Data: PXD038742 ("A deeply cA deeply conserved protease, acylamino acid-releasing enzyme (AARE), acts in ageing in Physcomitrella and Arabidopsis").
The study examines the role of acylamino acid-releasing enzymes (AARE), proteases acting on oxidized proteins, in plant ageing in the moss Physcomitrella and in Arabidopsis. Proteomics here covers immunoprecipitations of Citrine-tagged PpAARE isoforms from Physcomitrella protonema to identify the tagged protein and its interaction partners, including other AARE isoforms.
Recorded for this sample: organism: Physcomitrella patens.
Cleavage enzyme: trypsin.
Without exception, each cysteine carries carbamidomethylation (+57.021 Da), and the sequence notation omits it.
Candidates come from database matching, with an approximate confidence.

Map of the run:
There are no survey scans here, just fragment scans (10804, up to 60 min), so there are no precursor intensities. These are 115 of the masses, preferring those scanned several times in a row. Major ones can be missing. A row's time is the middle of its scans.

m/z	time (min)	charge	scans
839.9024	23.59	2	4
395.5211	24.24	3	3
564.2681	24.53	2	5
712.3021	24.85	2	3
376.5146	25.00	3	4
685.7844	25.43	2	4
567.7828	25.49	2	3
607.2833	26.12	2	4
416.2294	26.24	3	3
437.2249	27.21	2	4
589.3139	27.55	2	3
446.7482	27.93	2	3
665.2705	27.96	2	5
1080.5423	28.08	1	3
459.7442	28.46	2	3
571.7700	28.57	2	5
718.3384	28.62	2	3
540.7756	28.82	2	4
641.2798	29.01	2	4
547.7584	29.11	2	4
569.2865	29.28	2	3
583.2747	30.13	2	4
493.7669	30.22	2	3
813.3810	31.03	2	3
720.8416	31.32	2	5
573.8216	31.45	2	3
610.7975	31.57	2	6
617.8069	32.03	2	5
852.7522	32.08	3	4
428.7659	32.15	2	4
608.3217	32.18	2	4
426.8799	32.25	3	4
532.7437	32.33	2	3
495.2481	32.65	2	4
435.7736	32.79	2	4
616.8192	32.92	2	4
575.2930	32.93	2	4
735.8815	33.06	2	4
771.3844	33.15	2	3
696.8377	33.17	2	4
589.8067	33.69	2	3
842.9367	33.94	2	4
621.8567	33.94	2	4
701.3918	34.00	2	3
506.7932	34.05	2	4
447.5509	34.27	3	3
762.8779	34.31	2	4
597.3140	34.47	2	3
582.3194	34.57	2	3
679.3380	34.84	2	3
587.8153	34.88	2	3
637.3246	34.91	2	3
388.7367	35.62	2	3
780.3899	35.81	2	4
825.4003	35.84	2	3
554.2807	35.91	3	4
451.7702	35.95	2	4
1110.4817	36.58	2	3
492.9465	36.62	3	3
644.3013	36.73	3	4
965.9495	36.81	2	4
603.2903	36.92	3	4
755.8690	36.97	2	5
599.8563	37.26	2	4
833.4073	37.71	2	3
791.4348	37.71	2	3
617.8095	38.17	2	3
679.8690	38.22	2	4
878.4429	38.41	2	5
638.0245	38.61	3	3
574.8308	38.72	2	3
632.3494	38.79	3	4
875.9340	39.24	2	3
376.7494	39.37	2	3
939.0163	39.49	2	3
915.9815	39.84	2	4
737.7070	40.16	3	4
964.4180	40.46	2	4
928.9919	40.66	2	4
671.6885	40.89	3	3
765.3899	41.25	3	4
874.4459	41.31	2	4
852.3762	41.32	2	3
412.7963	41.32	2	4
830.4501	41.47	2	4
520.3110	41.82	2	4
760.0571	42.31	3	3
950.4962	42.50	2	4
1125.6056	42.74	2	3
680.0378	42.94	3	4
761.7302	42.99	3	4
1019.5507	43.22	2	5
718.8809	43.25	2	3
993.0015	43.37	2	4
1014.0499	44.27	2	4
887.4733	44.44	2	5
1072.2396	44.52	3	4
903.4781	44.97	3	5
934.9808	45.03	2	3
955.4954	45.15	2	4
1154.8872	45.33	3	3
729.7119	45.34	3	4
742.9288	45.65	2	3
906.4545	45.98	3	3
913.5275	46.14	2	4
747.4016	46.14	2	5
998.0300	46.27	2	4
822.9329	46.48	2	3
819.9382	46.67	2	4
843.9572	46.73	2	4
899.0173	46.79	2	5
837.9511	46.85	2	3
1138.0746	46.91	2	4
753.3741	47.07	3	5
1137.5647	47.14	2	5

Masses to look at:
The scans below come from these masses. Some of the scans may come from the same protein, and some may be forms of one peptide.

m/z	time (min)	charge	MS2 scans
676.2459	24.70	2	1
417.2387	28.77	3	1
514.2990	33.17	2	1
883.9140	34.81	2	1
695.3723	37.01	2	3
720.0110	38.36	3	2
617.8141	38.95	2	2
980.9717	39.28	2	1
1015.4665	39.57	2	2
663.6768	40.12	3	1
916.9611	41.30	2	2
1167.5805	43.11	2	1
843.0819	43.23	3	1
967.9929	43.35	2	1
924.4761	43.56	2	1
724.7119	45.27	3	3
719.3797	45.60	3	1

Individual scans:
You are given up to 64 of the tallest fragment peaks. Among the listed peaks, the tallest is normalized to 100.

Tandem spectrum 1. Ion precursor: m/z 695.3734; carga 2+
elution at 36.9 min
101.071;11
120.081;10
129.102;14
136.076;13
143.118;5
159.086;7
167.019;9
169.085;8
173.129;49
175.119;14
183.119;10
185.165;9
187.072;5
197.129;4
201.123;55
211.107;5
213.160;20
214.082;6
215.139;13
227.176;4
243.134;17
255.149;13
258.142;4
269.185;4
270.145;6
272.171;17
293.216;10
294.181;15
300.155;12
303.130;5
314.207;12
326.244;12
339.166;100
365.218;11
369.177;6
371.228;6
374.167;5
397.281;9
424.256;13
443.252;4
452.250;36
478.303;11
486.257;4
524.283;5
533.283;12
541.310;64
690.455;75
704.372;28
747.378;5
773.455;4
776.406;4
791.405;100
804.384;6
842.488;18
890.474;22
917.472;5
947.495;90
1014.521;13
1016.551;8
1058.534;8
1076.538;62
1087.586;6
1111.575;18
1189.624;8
Matched peaks:
immonium Y 136.076
a2+ 173.129
y1+ 175.119
int(EG) 187.072
b2+ 201.123
int(IE-CO) 215.139
int(LI) 227.176
int(IE) 243.134
int(PAT) 270.145
y2+ 272.171
int(IEG) 300.155
b3+ 314.207
b4+ 443.252
y5-NH3+ 524.283
y5+ 541.310
y6+ 704.372
y7+ 791.405
y8+ 890.474
y9+ 947.495
y10-H2O+ 1058.534
y10+ 1076.538
y11+ 1189.624
Hits:
#1 SLIEGVSYPATPR, 99%
Source protein: Gamma-tubulin complex component (LOC112286005, A0A2K1K833, Physcomitrium patens)

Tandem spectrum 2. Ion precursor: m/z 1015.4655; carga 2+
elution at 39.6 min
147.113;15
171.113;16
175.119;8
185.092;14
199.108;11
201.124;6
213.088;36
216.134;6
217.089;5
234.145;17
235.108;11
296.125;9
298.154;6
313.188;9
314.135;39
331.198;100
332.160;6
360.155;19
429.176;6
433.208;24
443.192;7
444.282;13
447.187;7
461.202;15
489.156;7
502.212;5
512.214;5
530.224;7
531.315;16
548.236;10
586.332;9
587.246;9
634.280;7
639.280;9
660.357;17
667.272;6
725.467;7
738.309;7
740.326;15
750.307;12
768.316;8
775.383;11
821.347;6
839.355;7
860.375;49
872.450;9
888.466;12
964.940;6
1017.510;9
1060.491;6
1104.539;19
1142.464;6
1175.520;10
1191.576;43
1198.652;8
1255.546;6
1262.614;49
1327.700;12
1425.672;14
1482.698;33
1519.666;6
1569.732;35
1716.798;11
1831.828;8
Matched peaks:
y1+ 147.113
a2+ 171.113
int(PS) 185.092
b2+ 199.108
int(SL) 201.124
int(PD) 213.088
y2-H2O+ 216.134
y2+ 234.145
int(FS) 235.108
b3-H2O+ 296.125
y3-H2O+ 313.188
b3+ 314.135
y3+ 331.198
int(PDF) 360.155
a4+ 433.208
b4-H2O+ 443.192
y4+ 444.282
int(PDFS) 447.187
b4+ 461.202
b5-H2O+ 530.224
y5+ 531.315
b5+ 548.236
b6-H2O+ 587.246
y6+ 660.357
int(PDFSGY) 667.272
a7+ 740.326
b7-H2O+ 750.307
b7+ 768.316
y7+ 775.383
b8-H2O+ 821.347
b8+ 839.355
y8+ 888.466
y18++ 964.940
y9+ 1017.510
y10+ 1104.539
b11+ 1142.464
y11+ 1191.576
b12+ 1255.546
y12+ 1262.614
y13+ 1425.672
y14+ 1482.698
y15+ 1569.732
y16+ 1716.798
y17+ 1831.828
Hits:
#1 TPDFSGYASSELDESLPSK, 99%
Source protein: Gamma-tubulin complex component (LOC112286005, A0A2K1K833, Physcomitrium patens)

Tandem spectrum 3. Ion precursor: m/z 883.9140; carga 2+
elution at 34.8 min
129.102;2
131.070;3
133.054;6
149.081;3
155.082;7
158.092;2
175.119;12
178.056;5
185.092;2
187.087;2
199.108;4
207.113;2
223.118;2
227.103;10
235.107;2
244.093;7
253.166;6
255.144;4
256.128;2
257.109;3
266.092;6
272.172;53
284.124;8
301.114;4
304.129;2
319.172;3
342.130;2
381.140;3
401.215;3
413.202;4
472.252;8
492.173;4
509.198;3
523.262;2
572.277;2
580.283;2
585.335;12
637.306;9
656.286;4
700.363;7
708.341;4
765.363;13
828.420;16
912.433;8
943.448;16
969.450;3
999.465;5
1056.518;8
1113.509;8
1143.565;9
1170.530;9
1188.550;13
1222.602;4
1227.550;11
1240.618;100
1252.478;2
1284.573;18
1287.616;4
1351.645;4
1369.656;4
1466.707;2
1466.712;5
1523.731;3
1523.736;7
Matched peaks:
int(GP) 155.082
y1-NH3+ 158.092
y1+ 175.119
int(PS) 185.092
int(PE-CO) 199.108
int(PE) 227.103
b2+ 244.093
y2-NH3+ 255.144
y2+ 272.172
int(GPE) 284.124
b3+ 301.114
b4-NH3+ 381.140
y3+ 401.215
int(PSLD) 413.202
y4+ 472.252
b5-H2O+ 509.198
y5+ 585.335
int(PSLDQD) 656.286
y6+ 700.363
y7+ 828.420
y8+ 943.448
y10+ 1143.565
y11-H2O+ 1222.602
y11+ 1240.618
y12-H2O+ 1351.645
y12+ 1369.656
y13+ 1466.712
y14+ 1523.731
Hits:
#1 DQGPEPSLDQDIAEPR, 99%
Source protein: Gamma-tubulin complex component (LOC112286005, A0A2K1K833, Physcomitrium patens)
Looks chimeric with: ATEREISQSADVICCTCVGAGDPR (3+), giving y6+ 572.277, b11+ 1188.550, y11+ 1252.478, b12+ 1287.616

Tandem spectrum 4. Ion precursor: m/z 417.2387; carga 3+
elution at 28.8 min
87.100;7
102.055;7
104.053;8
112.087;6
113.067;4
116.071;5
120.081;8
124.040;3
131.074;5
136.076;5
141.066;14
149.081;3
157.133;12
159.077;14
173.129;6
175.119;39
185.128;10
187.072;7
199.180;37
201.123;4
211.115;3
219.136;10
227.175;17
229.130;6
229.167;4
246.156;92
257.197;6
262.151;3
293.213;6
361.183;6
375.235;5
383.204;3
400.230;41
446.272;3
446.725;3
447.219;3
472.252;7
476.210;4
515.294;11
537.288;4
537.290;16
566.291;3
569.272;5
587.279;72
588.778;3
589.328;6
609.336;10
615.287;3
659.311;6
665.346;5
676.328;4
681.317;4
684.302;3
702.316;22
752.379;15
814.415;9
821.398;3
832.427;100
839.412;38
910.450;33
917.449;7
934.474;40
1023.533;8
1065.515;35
Matched peaks:
immonium R-NH3 112.087
y1+ 175.119
a2+ 199.180
b2+ 227.175
y3-NH3+ 383.204
y3+ 400.230
y8-H2O++ 446.725
y8-NH3++ 447.219
y4+ 537.290
y5+ 665.346
y6+ 752.379
y7-H2O+ 821.398
y7+ 839.412
y8+ 910.450
y9+ 1023.533
Hits:
#1 ILLASSQHPQR, 99%
Source protein: Gamma-tubulin complex component (LOC112286005, A0A2K1K833, Physcomitrium patens)

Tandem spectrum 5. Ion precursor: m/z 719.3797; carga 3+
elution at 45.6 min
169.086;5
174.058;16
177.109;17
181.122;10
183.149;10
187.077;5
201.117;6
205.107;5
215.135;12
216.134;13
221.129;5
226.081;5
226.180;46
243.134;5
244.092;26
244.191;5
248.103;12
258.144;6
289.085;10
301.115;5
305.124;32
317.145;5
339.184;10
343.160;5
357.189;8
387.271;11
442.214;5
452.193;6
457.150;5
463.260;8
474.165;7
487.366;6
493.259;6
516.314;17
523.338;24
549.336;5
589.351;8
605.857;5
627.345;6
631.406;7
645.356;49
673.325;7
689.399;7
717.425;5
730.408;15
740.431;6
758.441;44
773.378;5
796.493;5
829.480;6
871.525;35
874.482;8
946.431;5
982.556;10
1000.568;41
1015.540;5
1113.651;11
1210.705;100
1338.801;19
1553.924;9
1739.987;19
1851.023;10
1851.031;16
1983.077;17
Matched peaks:
b1+ 174.058
int(SK) 216.134
int(IE) 243.134
int(DQ) 244.092
b2+ 289.085
int(DQG) 301.115
y3+ 387.271
b4+ 474.165
y4+ 516.314
y10++ 605.857
y5-H2O+ 627.345
y5+ 645.356
y6-H2O+ 740.431
y6+ 758.441
y7+ 871.525
b8+ 946.431
y8-H2O+ 982.556
y8+ 1000.568
y9+ 1113.651
y10+ 1210.705
y11+ 1338.801
y13+ 1553.924
y15+ 1739.987
y16-NH3+ 1851.023
y17+ 1983.077
Hits:
#1 (ac)-MDQGESKKPIELLEELVR, 99%
Source protein: Gamma-tubulin complex component (LOC112286005, A0A2K1K833, Physcomitrium patens)

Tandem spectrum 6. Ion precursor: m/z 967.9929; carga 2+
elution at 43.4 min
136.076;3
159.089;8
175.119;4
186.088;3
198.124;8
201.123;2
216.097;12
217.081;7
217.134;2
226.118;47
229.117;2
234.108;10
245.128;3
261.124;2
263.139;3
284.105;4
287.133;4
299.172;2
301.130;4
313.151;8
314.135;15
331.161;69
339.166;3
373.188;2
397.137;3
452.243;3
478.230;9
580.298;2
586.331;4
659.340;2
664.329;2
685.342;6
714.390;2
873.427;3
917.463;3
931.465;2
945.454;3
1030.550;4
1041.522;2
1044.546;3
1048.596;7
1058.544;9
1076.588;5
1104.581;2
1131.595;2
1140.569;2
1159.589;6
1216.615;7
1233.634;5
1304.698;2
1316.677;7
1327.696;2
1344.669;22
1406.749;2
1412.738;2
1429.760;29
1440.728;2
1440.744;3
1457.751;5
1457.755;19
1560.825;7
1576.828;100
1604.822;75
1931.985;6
Matched peaks:
immonium Y 136.076
immonium W 159.089
int(GQ) 186.088
int(PQ-CO) 198.124
int(ID-CO) 201.123
y2-H2O+ 216.097
y2-NH3+ 217.081
int(FP-CO) 217.134
int(PQ) 226.118
int(ID) 229.117
y2+ 234.108
int(FP) 245.128
int(PY) 261.124
b2-NH3+ 284.105
int(TGQ) 287.133
int(GQL) 299.172
b2+ 301.130
y3-H2O+ 313.151
y3-NH3+ 314.135
y3+ 331.161
int(FPQ) 373.188
y4+ 478.230
b9++ 580.298
b11-NH3++ 664.329
b5+ 685.342
a7+ 917.463
b7+ 945.454
a8+ 1030.550
b8-NH3+ 1041.522
b8+ 1058.544
a9+ 1131.595
b9+ 1159.589
b10+ 1216.615
a11+ 1316.677
b11+ 1344.669
y12+ 1406.749
a12+ 1429.760
b12-NH3+ 1440.728
b12+ 1457.755
a13+ 1576.828
b13+ 1604.822
Hits:
#1 WNIDRPYLTGQLFPQS, 99%
Source protein: Gamma-tubulin complex component (LOC112286005, A0A2K1K833, Physcomitrium patens)

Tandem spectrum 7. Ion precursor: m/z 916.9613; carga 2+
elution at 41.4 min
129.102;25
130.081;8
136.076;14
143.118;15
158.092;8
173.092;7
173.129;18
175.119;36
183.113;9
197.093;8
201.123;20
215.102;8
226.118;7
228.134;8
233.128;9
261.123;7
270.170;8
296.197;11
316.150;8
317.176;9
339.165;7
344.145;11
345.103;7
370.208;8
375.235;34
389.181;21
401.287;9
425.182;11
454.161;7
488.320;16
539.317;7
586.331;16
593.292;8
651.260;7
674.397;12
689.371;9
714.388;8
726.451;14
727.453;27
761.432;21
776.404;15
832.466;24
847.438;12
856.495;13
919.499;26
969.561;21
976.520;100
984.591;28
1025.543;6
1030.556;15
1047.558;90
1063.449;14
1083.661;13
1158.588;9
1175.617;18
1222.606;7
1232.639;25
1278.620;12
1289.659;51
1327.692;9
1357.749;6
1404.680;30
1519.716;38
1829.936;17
Matched peaks:
y1-NH3+ 158.092
a2+ 173.129
y1+ 175.119
b2-H2O+ 183.113
b2+ 201.123
b3-H2O+ 296.197
int(SID) 316.150
int(IDD) 344.145
int(DDGG) 345.103
y3+ 375.235
y4+ 488.320
y5+ 674.397
y6+ 761.432
y7+ 832.466
y8+ 919.499
y9+ 976.520
y10+ 1047.558
y11-NH3+ 1158.588
y11+ 1175.617
y12+ 1232.639
y13+ 1289.659
y14+ 1404.680
y15+ 1519.716
Hits:
#1 LSIDDGGQAGSASWISIR, 99%
Source protein: Gamma-tubulin complex component (LOC112286005, A0A2K1K833, Physcomitrium patens)

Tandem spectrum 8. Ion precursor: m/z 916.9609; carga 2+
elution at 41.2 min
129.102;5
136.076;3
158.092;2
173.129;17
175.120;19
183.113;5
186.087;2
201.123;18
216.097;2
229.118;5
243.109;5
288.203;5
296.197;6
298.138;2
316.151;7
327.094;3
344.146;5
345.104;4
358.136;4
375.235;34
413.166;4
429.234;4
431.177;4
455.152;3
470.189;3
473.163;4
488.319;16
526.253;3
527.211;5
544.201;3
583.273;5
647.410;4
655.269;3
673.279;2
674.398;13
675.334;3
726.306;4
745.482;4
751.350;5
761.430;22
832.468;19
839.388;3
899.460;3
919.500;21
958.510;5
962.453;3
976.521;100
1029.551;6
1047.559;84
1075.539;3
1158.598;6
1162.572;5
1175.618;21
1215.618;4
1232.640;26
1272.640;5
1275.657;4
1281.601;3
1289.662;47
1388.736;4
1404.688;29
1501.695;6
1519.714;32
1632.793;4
Same precursor as scan 7 and at about the same time. Shared peaks include scan 7's y8+, y9+, y10+, y11+, y12+, y13+, y14+ and y15+.
Matched peaks:
y1-NH3+ 158.092
a2+ 173.129
y1+ 175.120
b2-H2O+ 183.113
int(GQ) 186.087
b2+ 201.123
int(AGS) 216.097
int(ID) 229.118
int(GGQ) 243.109
y2+ 288.203
b3-H2O+ 296.197
int(SID-H2O) 298.138
int(SID) 316.151
int(IDD) 344.146
int(DDGG) 345.104
int(DGGQ) 358.136
y3+ 375.235
b4+ 429.234
int(SIDD) 431.177
y4+ 488.319
b5-H2O+ 526.253
b6-H2O+ 583.273
y5+ 674.398
y15-H2O++ 751.350
y6+ 761.430
y7+ 832.468
b9-H2O+ 839.388
y8+ 919.500
y9-H2O+ 958.510
y9+ 976.521
y10-H2O+ 1029.551
y10+ 1047.559
y11-NH3+ 1158.598
y11+ 1175.618
y12-NH3+ 1215.618
y12+ 1232.640
y13-NH3+ 1272.640
y13+ 1289.662
y14+ 1404.688
y15-H2O+ 1501.695
y15+ 1519.714
y16+ 1632.793
Hits:
#1 LSIDDGGQAGSASWISIR, 99%
Source protein: Gamma-tubulin complex component (LOC112286005, A0A2K1K833, Physcomitrium patens)

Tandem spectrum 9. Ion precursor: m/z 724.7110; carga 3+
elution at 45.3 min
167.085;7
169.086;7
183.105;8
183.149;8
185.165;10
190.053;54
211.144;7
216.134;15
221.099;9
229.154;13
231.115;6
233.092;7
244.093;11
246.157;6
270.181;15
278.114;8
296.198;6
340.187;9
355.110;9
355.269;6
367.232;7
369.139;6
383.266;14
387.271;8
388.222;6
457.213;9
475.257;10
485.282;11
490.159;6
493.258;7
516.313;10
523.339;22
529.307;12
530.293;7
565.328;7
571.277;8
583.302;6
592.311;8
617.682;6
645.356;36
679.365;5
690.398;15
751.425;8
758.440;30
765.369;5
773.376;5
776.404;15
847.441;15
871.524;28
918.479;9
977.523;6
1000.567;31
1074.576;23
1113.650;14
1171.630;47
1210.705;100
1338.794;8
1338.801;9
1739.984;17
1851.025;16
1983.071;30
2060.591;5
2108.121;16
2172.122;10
Relative to scan 5, the neutral mass is about 15.99 Da heavier. The peaks in common include that scan's y6+, y7+, y8+, y9+, y10+, y11+, y15+ and y17+. Moved by the same mass: scan 5's b1+ to 190.053, b4+ to 490.159.
Matched peaks:
int(PI-CO) 183.149
b1+ 190.053
int(PI) 211.144
int(SK) 216.134
int(DQ) 244.093
int(PIE) 340.187
b3-CH4SO+ 369.139
y3+ 387.271
b4+ 490.159
y4+ 516.313
y5+ 645.356
y6+ 758.440
y7+ 871.524
y8+ 1000.567
y9+ 1113.650
y10+ 1210.705
y11+ 1338.801
y15+ 1739.984
y16-NH3+ 1851.025
y17+ 1983.071
parent+ 2172.122
Hits:
#1 (ac)-M(ox)DQGESKKPIELLEELVR, 99%
Source protein: Gamma-tubulin complex component (LOC112286005, A0A2K1K833, Physcomitrium patens)

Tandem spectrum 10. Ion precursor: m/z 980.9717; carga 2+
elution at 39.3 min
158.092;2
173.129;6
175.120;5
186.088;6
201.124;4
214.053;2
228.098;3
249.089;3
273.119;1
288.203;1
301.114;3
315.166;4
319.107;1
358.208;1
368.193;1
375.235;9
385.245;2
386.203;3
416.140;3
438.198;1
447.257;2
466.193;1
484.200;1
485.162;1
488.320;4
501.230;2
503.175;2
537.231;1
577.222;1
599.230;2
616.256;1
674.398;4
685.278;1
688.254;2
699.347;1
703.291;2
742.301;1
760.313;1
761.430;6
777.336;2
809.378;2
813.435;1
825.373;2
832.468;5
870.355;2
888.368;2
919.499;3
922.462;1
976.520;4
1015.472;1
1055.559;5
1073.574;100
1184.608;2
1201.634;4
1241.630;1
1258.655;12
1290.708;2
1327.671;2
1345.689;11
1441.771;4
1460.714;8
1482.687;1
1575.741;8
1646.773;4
Matched peaks:
y1-NH3+ 158.092
a2+ 173.129
y1+ 175.120
int(NA) 186.088
b2+ 201.124
int(SGQ) 273.119
y2+ 288.203
int(NAD) 301.114
b3+ 315.166
y3-NH3+ 358.208
b4-H2O+ 368.193
y3+ 375.235
b4+ 386.203
int(NADD) 416.140
b5-NH3+ 484.200
y4+ 488.320
b5+ 501.230
b6-NH3+ 599.230
b6+ 616.256
y5+ 674.398
b7-H2O+ 685.278
b7+ 703.291
b8-H2O+ 742.301
b8+ 760.313
y6+ 761.430
y7+ 832.468
b9-H2O+ 870.355
b9+ 888.368
y8+ 919.499
y9+ 976.520
y10-H2O+ 1055.559
y10+ 1073.574
y11-NH3+ 1184.608
y11+ 1201.634
y12-NH3+ 1241.630
y12+ 1258.655
y13-H2O+ 1327.671
y13+ 1345.689
y14+ 1460.714
y15+ 1575.741
y16+ 1646.773
Hits:
#1 SLNADDSGQPGSASWISIR, 99%
Source protein: a variant or close relative of Gamma-tubulin complex component (LOC112286005, A0A2K1K833, Physcomitrium patens)

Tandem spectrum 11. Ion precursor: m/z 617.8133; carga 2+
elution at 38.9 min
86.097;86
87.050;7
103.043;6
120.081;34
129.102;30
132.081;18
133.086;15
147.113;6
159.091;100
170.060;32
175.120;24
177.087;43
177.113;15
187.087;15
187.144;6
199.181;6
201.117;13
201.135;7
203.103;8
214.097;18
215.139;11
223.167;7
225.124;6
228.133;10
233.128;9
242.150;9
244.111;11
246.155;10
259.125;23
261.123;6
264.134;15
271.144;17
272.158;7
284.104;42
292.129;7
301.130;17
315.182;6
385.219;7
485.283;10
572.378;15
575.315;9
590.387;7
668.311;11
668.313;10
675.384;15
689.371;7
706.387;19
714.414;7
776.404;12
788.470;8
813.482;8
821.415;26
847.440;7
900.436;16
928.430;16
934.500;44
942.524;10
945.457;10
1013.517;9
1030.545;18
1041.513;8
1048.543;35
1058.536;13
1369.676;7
Compared with scan 6, this peptide measures about 700.36 Da lighter. Shared peaks include that scan's b2+, b7+ and b8+. Moved by the same mass: that scan's y12+ to 706.387 (y6+ here).
Matched peaks:
immonium L/I 86.097
immonium W 159.091
y2+ 177.087
int(LT-CO) 187.144
int(LT) 215.139
int(NI) 228.133
int(PY-CO) 233.128
int(PY) 261.123
y3-H2O+ 272.158
b2-NH3+ 284.104
b2+ 301.130
int(IDR) 385.219
b5-NH3+ 668.313
y6+ 706.387
y7+ 821.415
b7-NH3+ 928.430
y8+ 934.500
b7+ 945.457
a8+ 1030.545
b8-NH3+ 1041.513
y9+ 1048.543
b8+ 1058.536
Hits:
#1 WNIDRPYLTG, 99%
Source protein: Gamma-tubulin complex component (LOC112286005, A0A2K1K833, Physcomitrium patens)

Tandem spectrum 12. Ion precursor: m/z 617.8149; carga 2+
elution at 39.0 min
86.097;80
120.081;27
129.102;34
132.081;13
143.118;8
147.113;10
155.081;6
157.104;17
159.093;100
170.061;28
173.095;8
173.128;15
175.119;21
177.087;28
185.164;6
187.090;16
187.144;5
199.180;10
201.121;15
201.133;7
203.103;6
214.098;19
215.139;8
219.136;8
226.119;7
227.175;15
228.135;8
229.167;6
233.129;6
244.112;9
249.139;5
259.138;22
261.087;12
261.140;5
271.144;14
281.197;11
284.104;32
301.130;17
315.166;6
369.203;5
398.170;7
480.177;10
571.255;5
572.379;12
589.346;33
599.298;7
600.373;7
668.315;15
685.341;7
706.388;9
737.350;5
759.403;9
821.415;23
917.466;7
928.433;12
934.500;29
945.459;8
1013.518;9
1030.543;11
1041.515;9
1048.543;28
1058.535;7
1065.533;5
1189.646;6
Same precursor as scan 11 and at about the same time. Recurring here: scan 11's b2+, b7+, b8+, y2+, y6+, y7+, y8+ and y9+.
Matched peaks:
immonium L/I 86.097
immonium W 159.093
y2+ 177.087
int(LT-CO) 187.144
int(LT) 215.139
int(NI) 228.135
b2-NH3+ 284.104
b2+ 301.130
b5-NH3+ 668.315
b5+ 685.341
y6+ 706.388
y7+ 821.415
y8-NH3+ 917.466
b7-NH3+ 928.433
y8+ 934.500
b7+ 945.459
a8+ 1030.543
b8-NH3+ 1041.515
y9+ 1048.543
b8+ 1058.535
Hits:
#1 WNIDRPYLTG, 99%
Source protein: Gamma-tubulin complex component (LOC112286005, A0A2K1K833, Physcomitrium patens)

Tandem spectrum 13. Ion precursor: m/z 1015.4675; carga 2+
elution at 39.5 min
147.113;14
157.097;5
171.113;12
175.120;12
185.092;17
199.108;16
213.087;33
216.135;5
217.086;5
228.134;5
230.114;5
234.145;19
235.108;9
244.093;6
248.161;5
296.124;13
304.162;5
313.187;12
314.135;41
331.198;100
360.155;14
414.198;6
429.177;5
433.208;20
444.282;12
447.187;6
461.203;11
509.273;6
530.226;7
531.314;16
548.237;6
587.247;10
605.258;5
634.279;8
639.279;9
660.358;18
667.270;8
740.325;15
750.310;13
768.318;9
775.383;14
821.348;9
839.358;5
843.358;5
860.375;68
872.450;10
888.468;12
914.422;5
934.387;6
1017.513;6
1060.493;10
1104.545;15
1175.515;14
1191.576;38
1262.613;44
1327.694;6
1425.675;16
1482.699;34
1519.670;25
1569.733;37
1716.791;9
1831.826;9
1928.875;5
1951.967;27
Same precursor as scan 2 and at about the same time. Shared peaks include that scan's y10+, y11+, y12+, y13+, y14+, y15+, y16+ and y17+.
Matched peaks:
y1+ 147.113
int(PS-CO) 157.097
a2+ 171.113
int(PS) 185.092
b2+ 199.108
int(PD) 213.087
y2-H2O+ 216.135
y2+ 234.145
int(FS) 235.108
b3-H2O+ 296.124
y3-H2O+ 313.187
b3+ 314.135
y3+ 331.198
int(PDF) 360.155
a4+ 433.208
y4+ 444.282
int(PDFS) 447.187
b4+ 461.203
b5-H2O+ 530.226
y5+ 531.314
b5+ 548.237
b6-H2O+ 587.247
b6+ 605.258
y6+ 660.358
int(PDFSGY) 667.270
a7+ 740.325
b7-H2O+ 750.310
b7+ 768.318
y7+ 775.383
b8-H2O+ 821.348
b8+ 839.358
y8+ 888.468
y9+ 1017.513
y10+ 1104.545
y11+ 1191.576
y12+ 1262.613
y13+ 1425.675
y14+ 1482.699
y15+ 1569.733
y16+ 1716.791
y17+ 1831.826
y18+ 1928.875
Hits:
#1 TPDFSGYASSELDESLPSK, 99%
Source protein: Gamma-tubulin complex component (LOC112286005, A0A2K1K833, Physcomitrium patens)

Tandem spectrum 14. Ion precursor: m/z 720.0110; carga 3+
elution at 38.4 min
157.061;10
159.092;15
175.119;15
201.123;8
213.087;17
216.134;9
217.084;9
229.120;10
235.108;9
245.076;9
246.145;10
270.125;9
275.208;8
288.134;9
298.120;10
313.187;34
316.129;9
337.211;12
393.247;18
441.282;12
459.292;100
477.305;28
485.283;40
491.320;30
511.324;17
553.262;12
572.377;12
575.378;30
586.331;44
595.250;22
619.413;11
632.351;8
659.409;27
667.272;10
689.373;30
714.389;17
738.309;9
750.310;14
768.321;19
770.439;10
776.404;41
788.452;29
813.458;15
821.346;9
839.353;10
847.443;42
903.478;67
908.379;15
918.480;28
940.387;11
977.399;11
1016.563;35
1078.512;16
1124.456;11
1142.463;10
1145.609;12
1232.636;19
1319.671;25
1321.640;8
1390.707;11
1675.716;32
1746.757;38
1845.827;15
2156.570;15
Compared with scan 13, this peptide measures about 128.09 Da heavier. Shared peaks include that scan's b7+ and b8+. Shifted by that mass: that scan's y1+ to 275.208 (y2+ here), y3+ to 459.292 (y4+ here), y4+ to 572.377 (y5+ here), y5+ to 659.409 (y6+ here), y6+ to 788.452 (y7+ here).
Matched peaks:
y2+ 275.208
int(PSK) 313.187
y4-H2O+ 441.282
y4+ 459.292
y5+ 572.377
y6+ 659.409
int(PDFSGY) 667.272
b7-H2O+ 750.310
b7+ 768.321
y7-H2O+ 770.439
y7+ 788.452
b8-H2O+ 821.346
b8+ 839.353
y8+ 903.478
b9-H2O+ 908.379
y9+ 1016.563
b11-H2O+ 1124.456
b11+ 1142.463
y10+ 1145.609
y11+ 1232.636
y12+ 1319.671
y13+ 1390.707
Hits:
#1 TPDFSGYASSELDESLPSKK, 99%
Source protein: Gamma-tubulin complex component (LOC112286005, A0A2K1K833, Physcomitrium patens)

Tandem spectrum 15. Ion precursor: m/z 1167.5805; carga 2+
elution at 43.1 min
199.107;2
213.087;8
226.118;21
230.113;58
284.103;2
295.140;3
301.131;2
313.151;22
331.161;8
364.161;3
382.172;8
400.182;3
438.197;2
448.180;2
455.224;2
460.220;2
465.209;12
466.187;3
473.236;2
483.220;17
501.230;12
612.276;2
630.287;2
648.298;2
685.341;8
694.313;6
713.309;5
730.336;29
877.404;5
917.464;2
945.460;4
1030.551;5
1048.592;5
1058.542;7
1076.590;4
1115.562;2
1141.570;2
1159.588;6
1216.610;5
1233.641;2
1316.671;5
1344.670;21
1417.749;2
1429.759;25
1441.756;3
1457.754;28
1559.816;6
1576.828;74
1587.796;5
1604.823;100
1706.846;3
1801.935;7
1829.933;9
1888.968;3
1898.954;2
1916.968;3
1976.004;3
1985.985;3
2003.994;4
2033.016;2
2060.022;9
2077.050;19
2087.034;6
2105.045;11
Relative to scan 6, this peptide measures about 399.18 Da heavier. The peaks in common include that scan's b5+, b7+, b8+, b9+, b10+, b11+, b12+ and b13+. Shifted by that mass: that scan's y3+ to 730.336 (y7+ here), y4+ to 877.404 (y8+ here).
Matched peaks:
int(TP) 199.107
y2-NH3+ 213.087
int(PQ) 226.118
y2+ 230.113
b2-NH3+ 284.103
b2+ 301.131
y3-H2O+ 313.151
y3+ 331.161
y4-H2O+ 400.182
int(FPQS) 460.220
int(PQSST) 501.230
b5+ 685.341
y7-NH3+ 713.309
y7+ 730.336
y8+ 877.404
a7+ 917.464
b7+ 945.460
a8+ 1030.551
b8+ 1058.542
b9-H2O+ 1141.570
b9+ 1159.588
b10+ 1216.610
a11+ 1316.671
b11+ 1344.670
a12+ 1429.759
b12+ 1457.754
a13+ 1576.828
b13-NH3+ 1587.796
b13+ 1604.823
a15+ 1801.935
b15+ 1829.933
a16+ 1888.968
b16-H2O+ 1898.954
b16+ 1916.968
a17+ 1976.004
b17-H2O+ 1985.985
b17+ 2003.994
a18+ 2077.050
b18-H2O+ 2087.034
b18+ 2105.045
Hits:
#1 WNIDRPYLTGQLFPQSSTPN, 99%
Source protein: Gamma-tubulin complex component (LOC112286005, A0A2K1K833, Physcomitrium patens)

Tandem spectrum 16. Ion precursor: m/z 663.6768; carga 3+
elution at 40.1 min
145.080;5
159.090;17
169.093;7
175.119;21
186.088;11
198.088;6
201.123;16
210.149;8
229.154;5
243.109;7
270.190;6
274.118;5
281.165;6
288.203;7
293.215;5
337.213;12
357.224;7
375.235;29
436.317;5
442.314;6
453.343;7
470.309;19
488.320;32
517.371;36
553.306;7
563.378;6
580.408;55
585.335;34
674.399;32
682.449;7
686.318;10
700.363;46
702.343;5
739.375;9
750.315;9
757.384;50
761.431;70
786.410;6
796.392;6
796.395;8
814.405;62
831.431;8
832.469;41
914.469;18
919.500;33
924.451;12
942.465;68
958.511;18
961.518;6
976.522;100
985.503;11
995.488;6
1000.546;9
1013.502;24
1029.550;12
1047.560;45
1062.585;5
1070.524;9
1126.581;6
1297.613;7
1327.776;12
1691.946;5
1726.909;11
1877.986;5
Compared with scan 7, this peptide measures about 156.10 Da heavier. Shared peaks include scan 7's y3+, y4+, y5+, y6+, y7+, y8+, y9+ and y10+. Shifted by that mass: scan 7's b2+ to 357.224 (b3+ here).
Matched peaks:
immonium W 159.090
y1+ 175.119
int(GQ) 186.088
int(LS) 201.123
int(GGQ) 243.109
b2+ 270.190
int(SW) 274.118
y2+ 288.203
b3+ 357.224
y3+ 375.235
a4+ 442.314
b4+ 470.309
y4+ 488.320
b5+ 585.335
y5+ 674.399
b6+ 700.363
b7-H2O+ 739.375
b7+ 757.384
y6+ 761.431
a8+ 786.410
b8-H2O+ 796.395
b8+ 814.405
y7+ 832.469
a9+ 914.469
y8+ 919.500
b9-H2O+ 924.451
b9+ 942.465
y9-H2O+ 958.511
y9+ 976.522
a10+ 985.503
b10-H2O+ 995.488
b10+ 1013.502
y10-H2O+ 1029.550
y10+ 1047.560
b11+ 1070.524
b14-H2O+ 1297.613
Hits:
#1 RLSIDDGGQAGSASWISIR, 99%
Source protein: Gamma-tubulin complex component (LOC112286005, A0A2K1K833, Physcomitrium patens)

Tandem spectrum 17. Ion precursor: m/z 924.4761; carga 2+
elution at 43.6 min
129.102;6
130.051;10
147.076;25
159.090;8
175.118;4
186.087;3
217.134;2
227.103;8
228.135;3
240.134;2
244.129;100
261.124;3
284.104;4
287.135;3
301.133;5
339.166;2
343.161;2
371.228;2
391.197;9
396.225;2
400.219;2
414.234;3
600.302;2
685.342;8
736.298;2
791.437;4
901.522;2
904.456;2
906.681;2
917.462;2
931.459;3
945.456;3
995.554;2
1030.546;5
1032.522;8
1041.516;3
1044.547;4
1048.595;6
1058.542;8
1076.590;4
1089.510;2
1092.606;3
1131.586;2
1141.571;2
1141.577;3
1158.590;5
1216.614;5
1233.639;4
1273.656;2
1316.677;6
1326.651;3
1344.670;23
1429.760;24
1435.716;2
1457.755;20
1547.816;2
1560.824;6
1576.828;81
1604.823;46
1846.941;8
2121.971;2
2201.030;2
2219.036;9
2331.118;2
Compared with scan 6, this peptide measures about 87.03 Da lighter. The peaks in common include scan 6's b2+, b5+, b7+, b8+, b10+, b11+, b12+ and b13+. Moved by the same mass: scan 6's y2+ to 147.076 (y1+ here), y3+ to 244.129 (y2+ here), y4+ to 391.197 (y3+ here).
Matched peaks:
y1-NH3+ 130.051
y1+ 147.076
immonium W 159.090
int(GQ) 186.087
y2-NH3+ 227.103
int(NI) 228.135
y2+ 244.129
int(PY) 261.124
b2-NH3+ 284.104
int(TGQ) 287.135
b2+ 301.133
int(NID) 343.161
y3+ 391.197
int(LTGQ) 400.219
b10-NH3++ 600.302
b5+ 685.342
a7+ 917.462
b7+ 945.456
a8+ 1030.546
b8-NH3+ 1041.516
b8+ 1058.542
b9-H2O+ 1141.577
b10+ 1216.614
a11+ 1316.677
b11-H2O+ 1326.651
b11+ 1344.670
a12+ 1429.760
b12+ 1457.755
y13+ 1547.816
a13+ 1576.828
b13+ 1604.823
Hits:
#1 WNIDRPYLTGQLFPQ, 99%
Source protein: Gamma-tubulin complex component (LOC112286005, A0A2K1K833, Physcomitrium patens)

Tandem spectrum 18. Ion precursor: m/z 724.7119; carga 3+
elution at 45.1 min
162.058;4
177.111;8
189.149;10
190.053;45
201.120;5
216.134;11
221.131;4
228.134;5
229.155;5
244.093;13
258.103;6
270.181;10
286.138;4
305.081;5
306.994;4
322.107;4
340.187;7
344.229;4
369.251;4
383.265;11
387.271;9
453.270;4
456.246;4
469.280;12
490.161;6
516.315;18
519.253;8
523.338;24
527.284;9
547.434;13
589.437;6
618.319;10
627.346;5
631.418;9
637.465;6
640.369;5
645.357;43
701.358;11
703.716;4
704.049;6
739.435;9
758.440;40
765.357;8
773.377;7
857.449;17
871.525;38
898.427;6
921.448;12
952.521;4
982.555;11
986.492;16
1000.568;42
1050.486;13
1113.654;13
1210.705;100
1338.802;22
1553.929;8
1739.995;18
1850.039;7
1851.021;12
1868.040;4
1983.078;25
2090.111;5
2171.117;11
The same precursor as scan 9 and at about the same time. Shared peaks include scan 9's y6+, y7+, y8+, y9+, y10+, y11+, y15+ and y17+.
Matched peaks:
a1+ 162.058
b1+ 190.053
int(SK) 216.134
int(DQ) 244.093
b2+ 305.081
int(PIE) 340.187
int(SKK) 344.229
y3+ 387.271
int(PIEL) 453.270
b4+ 490.161
y4+ 516.315
y5-H2O+ 627.346
y5+ 645.357
y6+ 758.440
y7+ 871.525
b8-CH4SO+ 898.427
y8-H2O+ 982.555
y8+ 1000.568
y9+ 1113.654
y10+ 1210.705
y11+ 1338.802
y13+ 1553.929
y15+ 1739.995
y16-H2O+ 1850.039
y16-NH3+ 1851.021
y16+ 1868.040
y17+ 1983.078
Hits:
#1 (ac)-M(ox)DQGESKKPIELLEELVR, 99%
Source protein: Gamma-tubulin complex component (LOC112286005, A0A2K1K833, Physcomitrium patens)

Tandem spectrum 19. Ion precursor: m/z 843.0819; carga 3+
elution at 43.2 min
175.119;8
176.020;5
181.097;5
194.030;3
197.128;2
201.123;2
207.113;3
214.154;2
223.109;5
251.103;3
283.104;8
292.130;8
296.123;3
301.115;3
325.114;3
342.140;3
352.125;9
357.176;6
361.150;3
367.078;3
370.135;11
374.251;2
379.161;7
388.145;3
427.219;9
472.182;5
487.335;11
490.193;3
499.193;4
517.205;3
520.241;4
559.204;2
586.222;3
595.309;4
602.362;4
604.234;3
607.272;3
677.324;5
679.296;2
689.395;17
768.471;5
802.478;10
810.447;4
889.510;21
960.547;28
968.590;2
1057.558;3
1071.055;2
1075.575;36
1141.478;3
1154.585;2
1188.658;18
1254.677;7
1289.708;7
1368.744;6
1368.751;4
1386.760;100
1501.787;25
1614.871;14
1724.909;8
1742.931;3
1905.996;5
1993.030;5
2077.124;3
Matched peaks:
y1+ 175.119
int(SL) 201.123
int(SY-CO) 223.109
int(SY) 251.103
b3-H2O+ 283.104
int(YQ) 292.130
b3+ 301.115
int(QLD) 357.176
int(SYQ-H2O) 361.150
b4-H2O+ 370.135
y3+ 374.251
int(SYQ) 379.161
b4+ 388.145
int(LDPT) 427.219
y4+ 487.335
b5-H2O+ 517.205
int(YQLD) 520.241
y5+ 602.362
b6-H2O+ 604.234
y6+ 689.395
y7+ 802.478
y8+ 889.510
y9+ 960.547
y10-H2O+ 1057.558
y10+ 1075.575
b10+ 1141.478
y11+ 1188.658
y12+ 1289.708
y13-H2O+ 1368.751
y13+ 1386.760
y14+ 1501.787
y15+ 1614.871
y16-H2O+ 1724.909
y16+ 1742.931
y17+ 1905.996
y18+ 1993.030
Hits:
#1 EGNSFSYQLDPTLDASLSDLAKR, 99%
Source protein: Gamma-tubulin complex component (LOC112286005, A0A2K1K833, Physcomitrium patens)

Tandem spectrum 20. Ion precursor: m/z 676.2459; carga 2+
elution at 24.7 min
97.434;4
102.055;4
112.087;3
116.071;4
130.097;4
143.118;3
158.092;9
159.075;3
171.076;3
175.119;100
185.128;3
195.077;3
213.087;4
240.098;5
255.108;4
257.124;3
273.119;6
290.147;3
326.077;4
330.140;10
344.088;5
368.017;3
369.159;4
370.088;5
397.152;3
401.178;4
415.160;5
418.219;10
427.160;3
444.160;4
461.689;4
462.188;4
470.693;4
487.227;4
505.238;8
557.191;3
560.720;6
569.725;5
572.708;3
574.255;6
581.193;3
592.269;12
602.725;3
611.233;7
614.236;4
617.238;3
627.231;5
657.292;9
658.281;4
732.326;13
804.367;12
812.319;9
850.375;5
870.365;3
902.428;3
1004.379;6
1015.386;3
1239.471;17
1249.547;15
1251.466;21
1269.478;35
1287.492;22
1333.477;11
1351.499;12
Matched peaks: none
Hits: unidentified

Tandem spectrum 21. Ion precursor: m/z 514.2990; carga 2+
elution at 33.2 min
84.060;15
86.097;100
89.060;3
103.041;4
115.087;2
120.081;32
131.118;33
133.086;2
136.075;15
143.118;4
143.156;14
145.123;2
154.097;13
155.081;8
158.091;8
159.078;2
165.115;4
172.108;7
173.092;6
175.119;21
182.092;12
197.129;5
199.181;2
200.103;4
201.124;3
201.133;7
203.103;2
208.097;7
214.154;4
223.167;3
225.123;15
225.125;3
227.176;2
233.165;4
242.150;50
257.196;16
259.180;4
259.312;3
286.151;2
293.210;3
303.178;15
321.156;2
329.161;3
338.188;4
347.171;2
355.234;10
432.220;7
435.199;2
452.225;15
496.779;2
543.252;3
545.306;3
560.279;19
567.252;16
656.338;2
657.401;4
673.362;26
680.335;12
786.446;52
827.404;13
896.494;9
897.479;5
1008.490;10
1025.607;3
Matched peaks:
immonium L/I 86.097
y1-NH3+ 158.091
y1+ 175.119
int(LL-CO) 199.181
a2+ 214.154
b2-NH3+ 225.123
int(LL) 227.176
b2+ 242.150
y2-NH3+ 286.151
y2+ 303.178
b3+ 355.234
y3+ 432.220
y4-NH3+ 543.252
y4+ 560.279
y5-NH3+ 656.338
y5+ 673.362
y6+ 786.446
y7-H2O+ 896.494
y7-NH3+ 897.479
Hits:
#1 LQLLQEQR, 99%
Source protein: Gamma-tubulin complex component (LOC112286005, A0A2K1K833, Physcomitrium patens)
Looks chimeric with: QAFLDNYR (2+), giving b2+ 200.103, b3+ 347.171, y3+ 452.225, y4+ 567.252, y5+ 680.335, y6+ 827.404

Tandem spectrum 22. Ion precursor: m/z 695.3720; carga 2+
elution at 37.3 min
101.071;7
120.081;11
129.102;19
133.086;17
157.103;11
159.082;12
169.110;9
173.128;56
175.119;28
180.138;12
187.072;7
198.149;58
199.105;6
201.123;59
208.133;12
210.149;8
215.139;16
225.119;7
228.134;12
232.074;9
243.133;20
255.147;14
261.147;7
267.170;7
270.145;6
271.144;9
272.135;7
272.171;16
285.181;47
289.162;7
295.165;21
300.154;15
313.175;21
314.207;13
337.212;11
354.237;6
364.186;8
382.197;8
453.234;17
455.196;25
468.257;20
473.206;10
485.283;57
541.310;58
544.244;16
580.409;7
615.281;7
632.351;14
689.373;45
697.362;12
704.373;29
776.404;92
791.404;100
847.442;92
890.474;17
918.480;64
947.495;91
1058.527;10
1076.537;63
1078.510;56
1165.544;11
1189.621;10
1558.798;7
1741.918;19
Same precursor as scan 1 and at about the same time. Recurring here: that scan's y2+, y5+, y6+, y7+, y8+, y9+, y10+ and y11+.
Matched peaks:
a2+ 173.128
y1+ 175.119
b2+ 201.123
y2-NH3+ 255.147
int(PAT) 270.145
y2+ 272.171
int(IEG) 300.154
b3+ 314.207
y5+ 541.310
y6+ 704.373
y7+ 791.404
y8+ 890.474
y9+ 947.495
y10-H2O+ 1058.527
y10+ 1076.537
y11+ 1189.621
Hits:
#1 SLIEGVSYPATPR, 99%
Source protein: Gamma-tubulin complex component (LOC112286005, A0A2K1K833, Physcomitrium patens)

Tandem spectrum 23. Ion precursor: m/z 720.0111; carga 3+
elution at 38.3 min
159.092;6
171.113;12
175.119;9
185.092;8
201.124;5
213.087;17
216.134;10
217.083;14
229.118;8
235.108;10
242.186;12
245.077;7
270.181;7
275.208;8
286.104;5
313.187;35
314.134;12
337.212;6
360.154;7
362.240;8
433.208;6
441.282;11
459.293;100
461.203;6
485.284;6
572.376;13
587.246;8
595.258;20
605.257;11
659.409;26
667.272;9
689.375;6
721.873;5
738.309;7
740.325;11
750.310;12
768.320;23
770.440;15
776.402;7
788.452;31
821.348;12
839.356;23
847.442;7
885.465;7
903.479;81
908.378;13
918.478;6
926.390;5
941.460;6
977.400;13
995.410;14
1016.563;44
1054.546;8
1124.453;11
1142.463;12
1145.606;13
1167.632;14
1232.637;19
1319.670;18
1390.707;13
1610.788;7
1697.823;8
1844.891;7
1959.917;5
Same precursor as scan 14 and at about the same time. Recurring here: scan 14's y6+, y7+, y8+, y9+, y10+, y11+, y12+ and y13+.
Matched peaks:
a2+ 171.113
int(PS) 185.092
int(SL) 201.124
int(PD) 213.087
int(SK) 216.134
int(SE) 217.083
int(LD) 229.118
int(FS) 235.108
int(DE) 245.077
y2+ 275.208
int(PSK) 313.187
b3+ 314.134
int(PDF) 360.154
y3+ 362.240
a4+ 433.208
y4-H2O+ 441.282
y4+ 459.293
b4+ 461.203
y5+ 572.376
b6-H2O+ 587.246
b6+ 605.257
y6+ 659.409
int(PDFSGY) 667.272
a7+ 740.325
b7-H2O+ 750.310
b7+ 768.320
y7-H2O+ 770.440
y7+ 788.452
b8-H2O+ 821.348
b8+ 839.356
y8-H2O+ 885.465
y8+ 903.479
b9-H2O+ 908.378
b9+ 926.390
b10-H2O+ 995.410
y9+ 1016.563
b11-H2O+ 1124.453
b11+ 1142.463
y10+ 1145.606
y11+ 1232.637
y12+ 1319.670
y13+ 1390.707
y15+ 1610.788
y16+ 1697.823
y17+ 1844.891
y18+ 1959.917
Hits:
#1 TPDFSGYASSELDESLPSKK, 98%
Source protein: Gamma-tubulin complex component (LOC112286005, A0A2K1K833, Physcomitrium patens)

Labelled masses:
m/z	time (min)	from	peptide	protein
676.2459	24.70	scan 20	unlabelled	-
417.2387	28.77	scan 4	ILLASSQHPQR	Gamma-tubulin complex component (A0A2K1K833)
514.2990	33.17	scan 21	LQLLQEQR	Gamma-tubulin complex component (A0A2K1K833)
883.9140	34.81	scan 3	DQGPEPSLDQDIAEPR	Gamma-tubulin complex component (A0A2K1K833)
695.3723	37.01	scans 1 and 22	SLIEGVSYPATPR	Gamma-tubulin complex component (A0A2K1K833)
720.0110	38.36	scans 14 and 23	TPDFSGYASSELDESLPSKK	Gamma-tubulin complex component (A0A2K1K833)
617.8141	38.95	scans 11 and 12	WNIDRPYLTG	Gamma-tubulin complex component (A0A2K1K833)
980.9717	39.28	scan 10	SLNADDSGQPGSASWISIR	a variant or close relative of Gamma-tubulin complex component (A0A2K1K833)
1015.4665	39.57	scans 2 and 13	TPDFSGYASSELDESLPSK	Gamma-tubulin complex component (A0A2K1K833)
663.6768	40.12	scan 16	RLSIDDGGQAGSASWISIR	Gamma-tubulin complex component (A0A2K1K833)
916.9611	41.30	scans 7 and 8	LSIDDGGQAGSASWISIR	Gamma-tubulin complex component (A0A2K1K833)
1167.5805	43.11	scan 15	WNIDRPYLTGQLFPQSSTPN	Gamma-tubulin complex component (A0A2K1K833)
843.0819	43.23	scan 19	EGNSFSYQLDPTLDASLSDLAKR	Gamma-tubulin complex component (A0A2K1K833)
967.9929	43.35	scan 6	WNIDRPYLTGQLFPQS	Gamma-tubulin complex component (A0A2K1K833)
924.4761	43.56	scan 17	WNIDRPYLTGQLFPQ	Gamma-tubulin complex component (A0A2K1K833)
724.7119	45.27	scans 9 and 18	(ac)-M(ox)DQGESKKPIELLEELVR	Gamma-tubulin complex component (A0A2K1K833)
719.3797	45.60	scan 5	(ac)-MDQGESKKPIELLEELVR	Gamma-tubulin complex component (A0A2K1K833)

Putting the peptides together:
- Scans 1, 2, 3, 4, 5, 6, 7, 8, 9, 10, 11, 12, 13, 14, 15, 16, 17, 18, 19, 21, 22 and 23: 15 peptides of Gamma-tubulin complex component (LOC112286005, A0A2K1K833, Physcomitrium patens) or of its close relatives.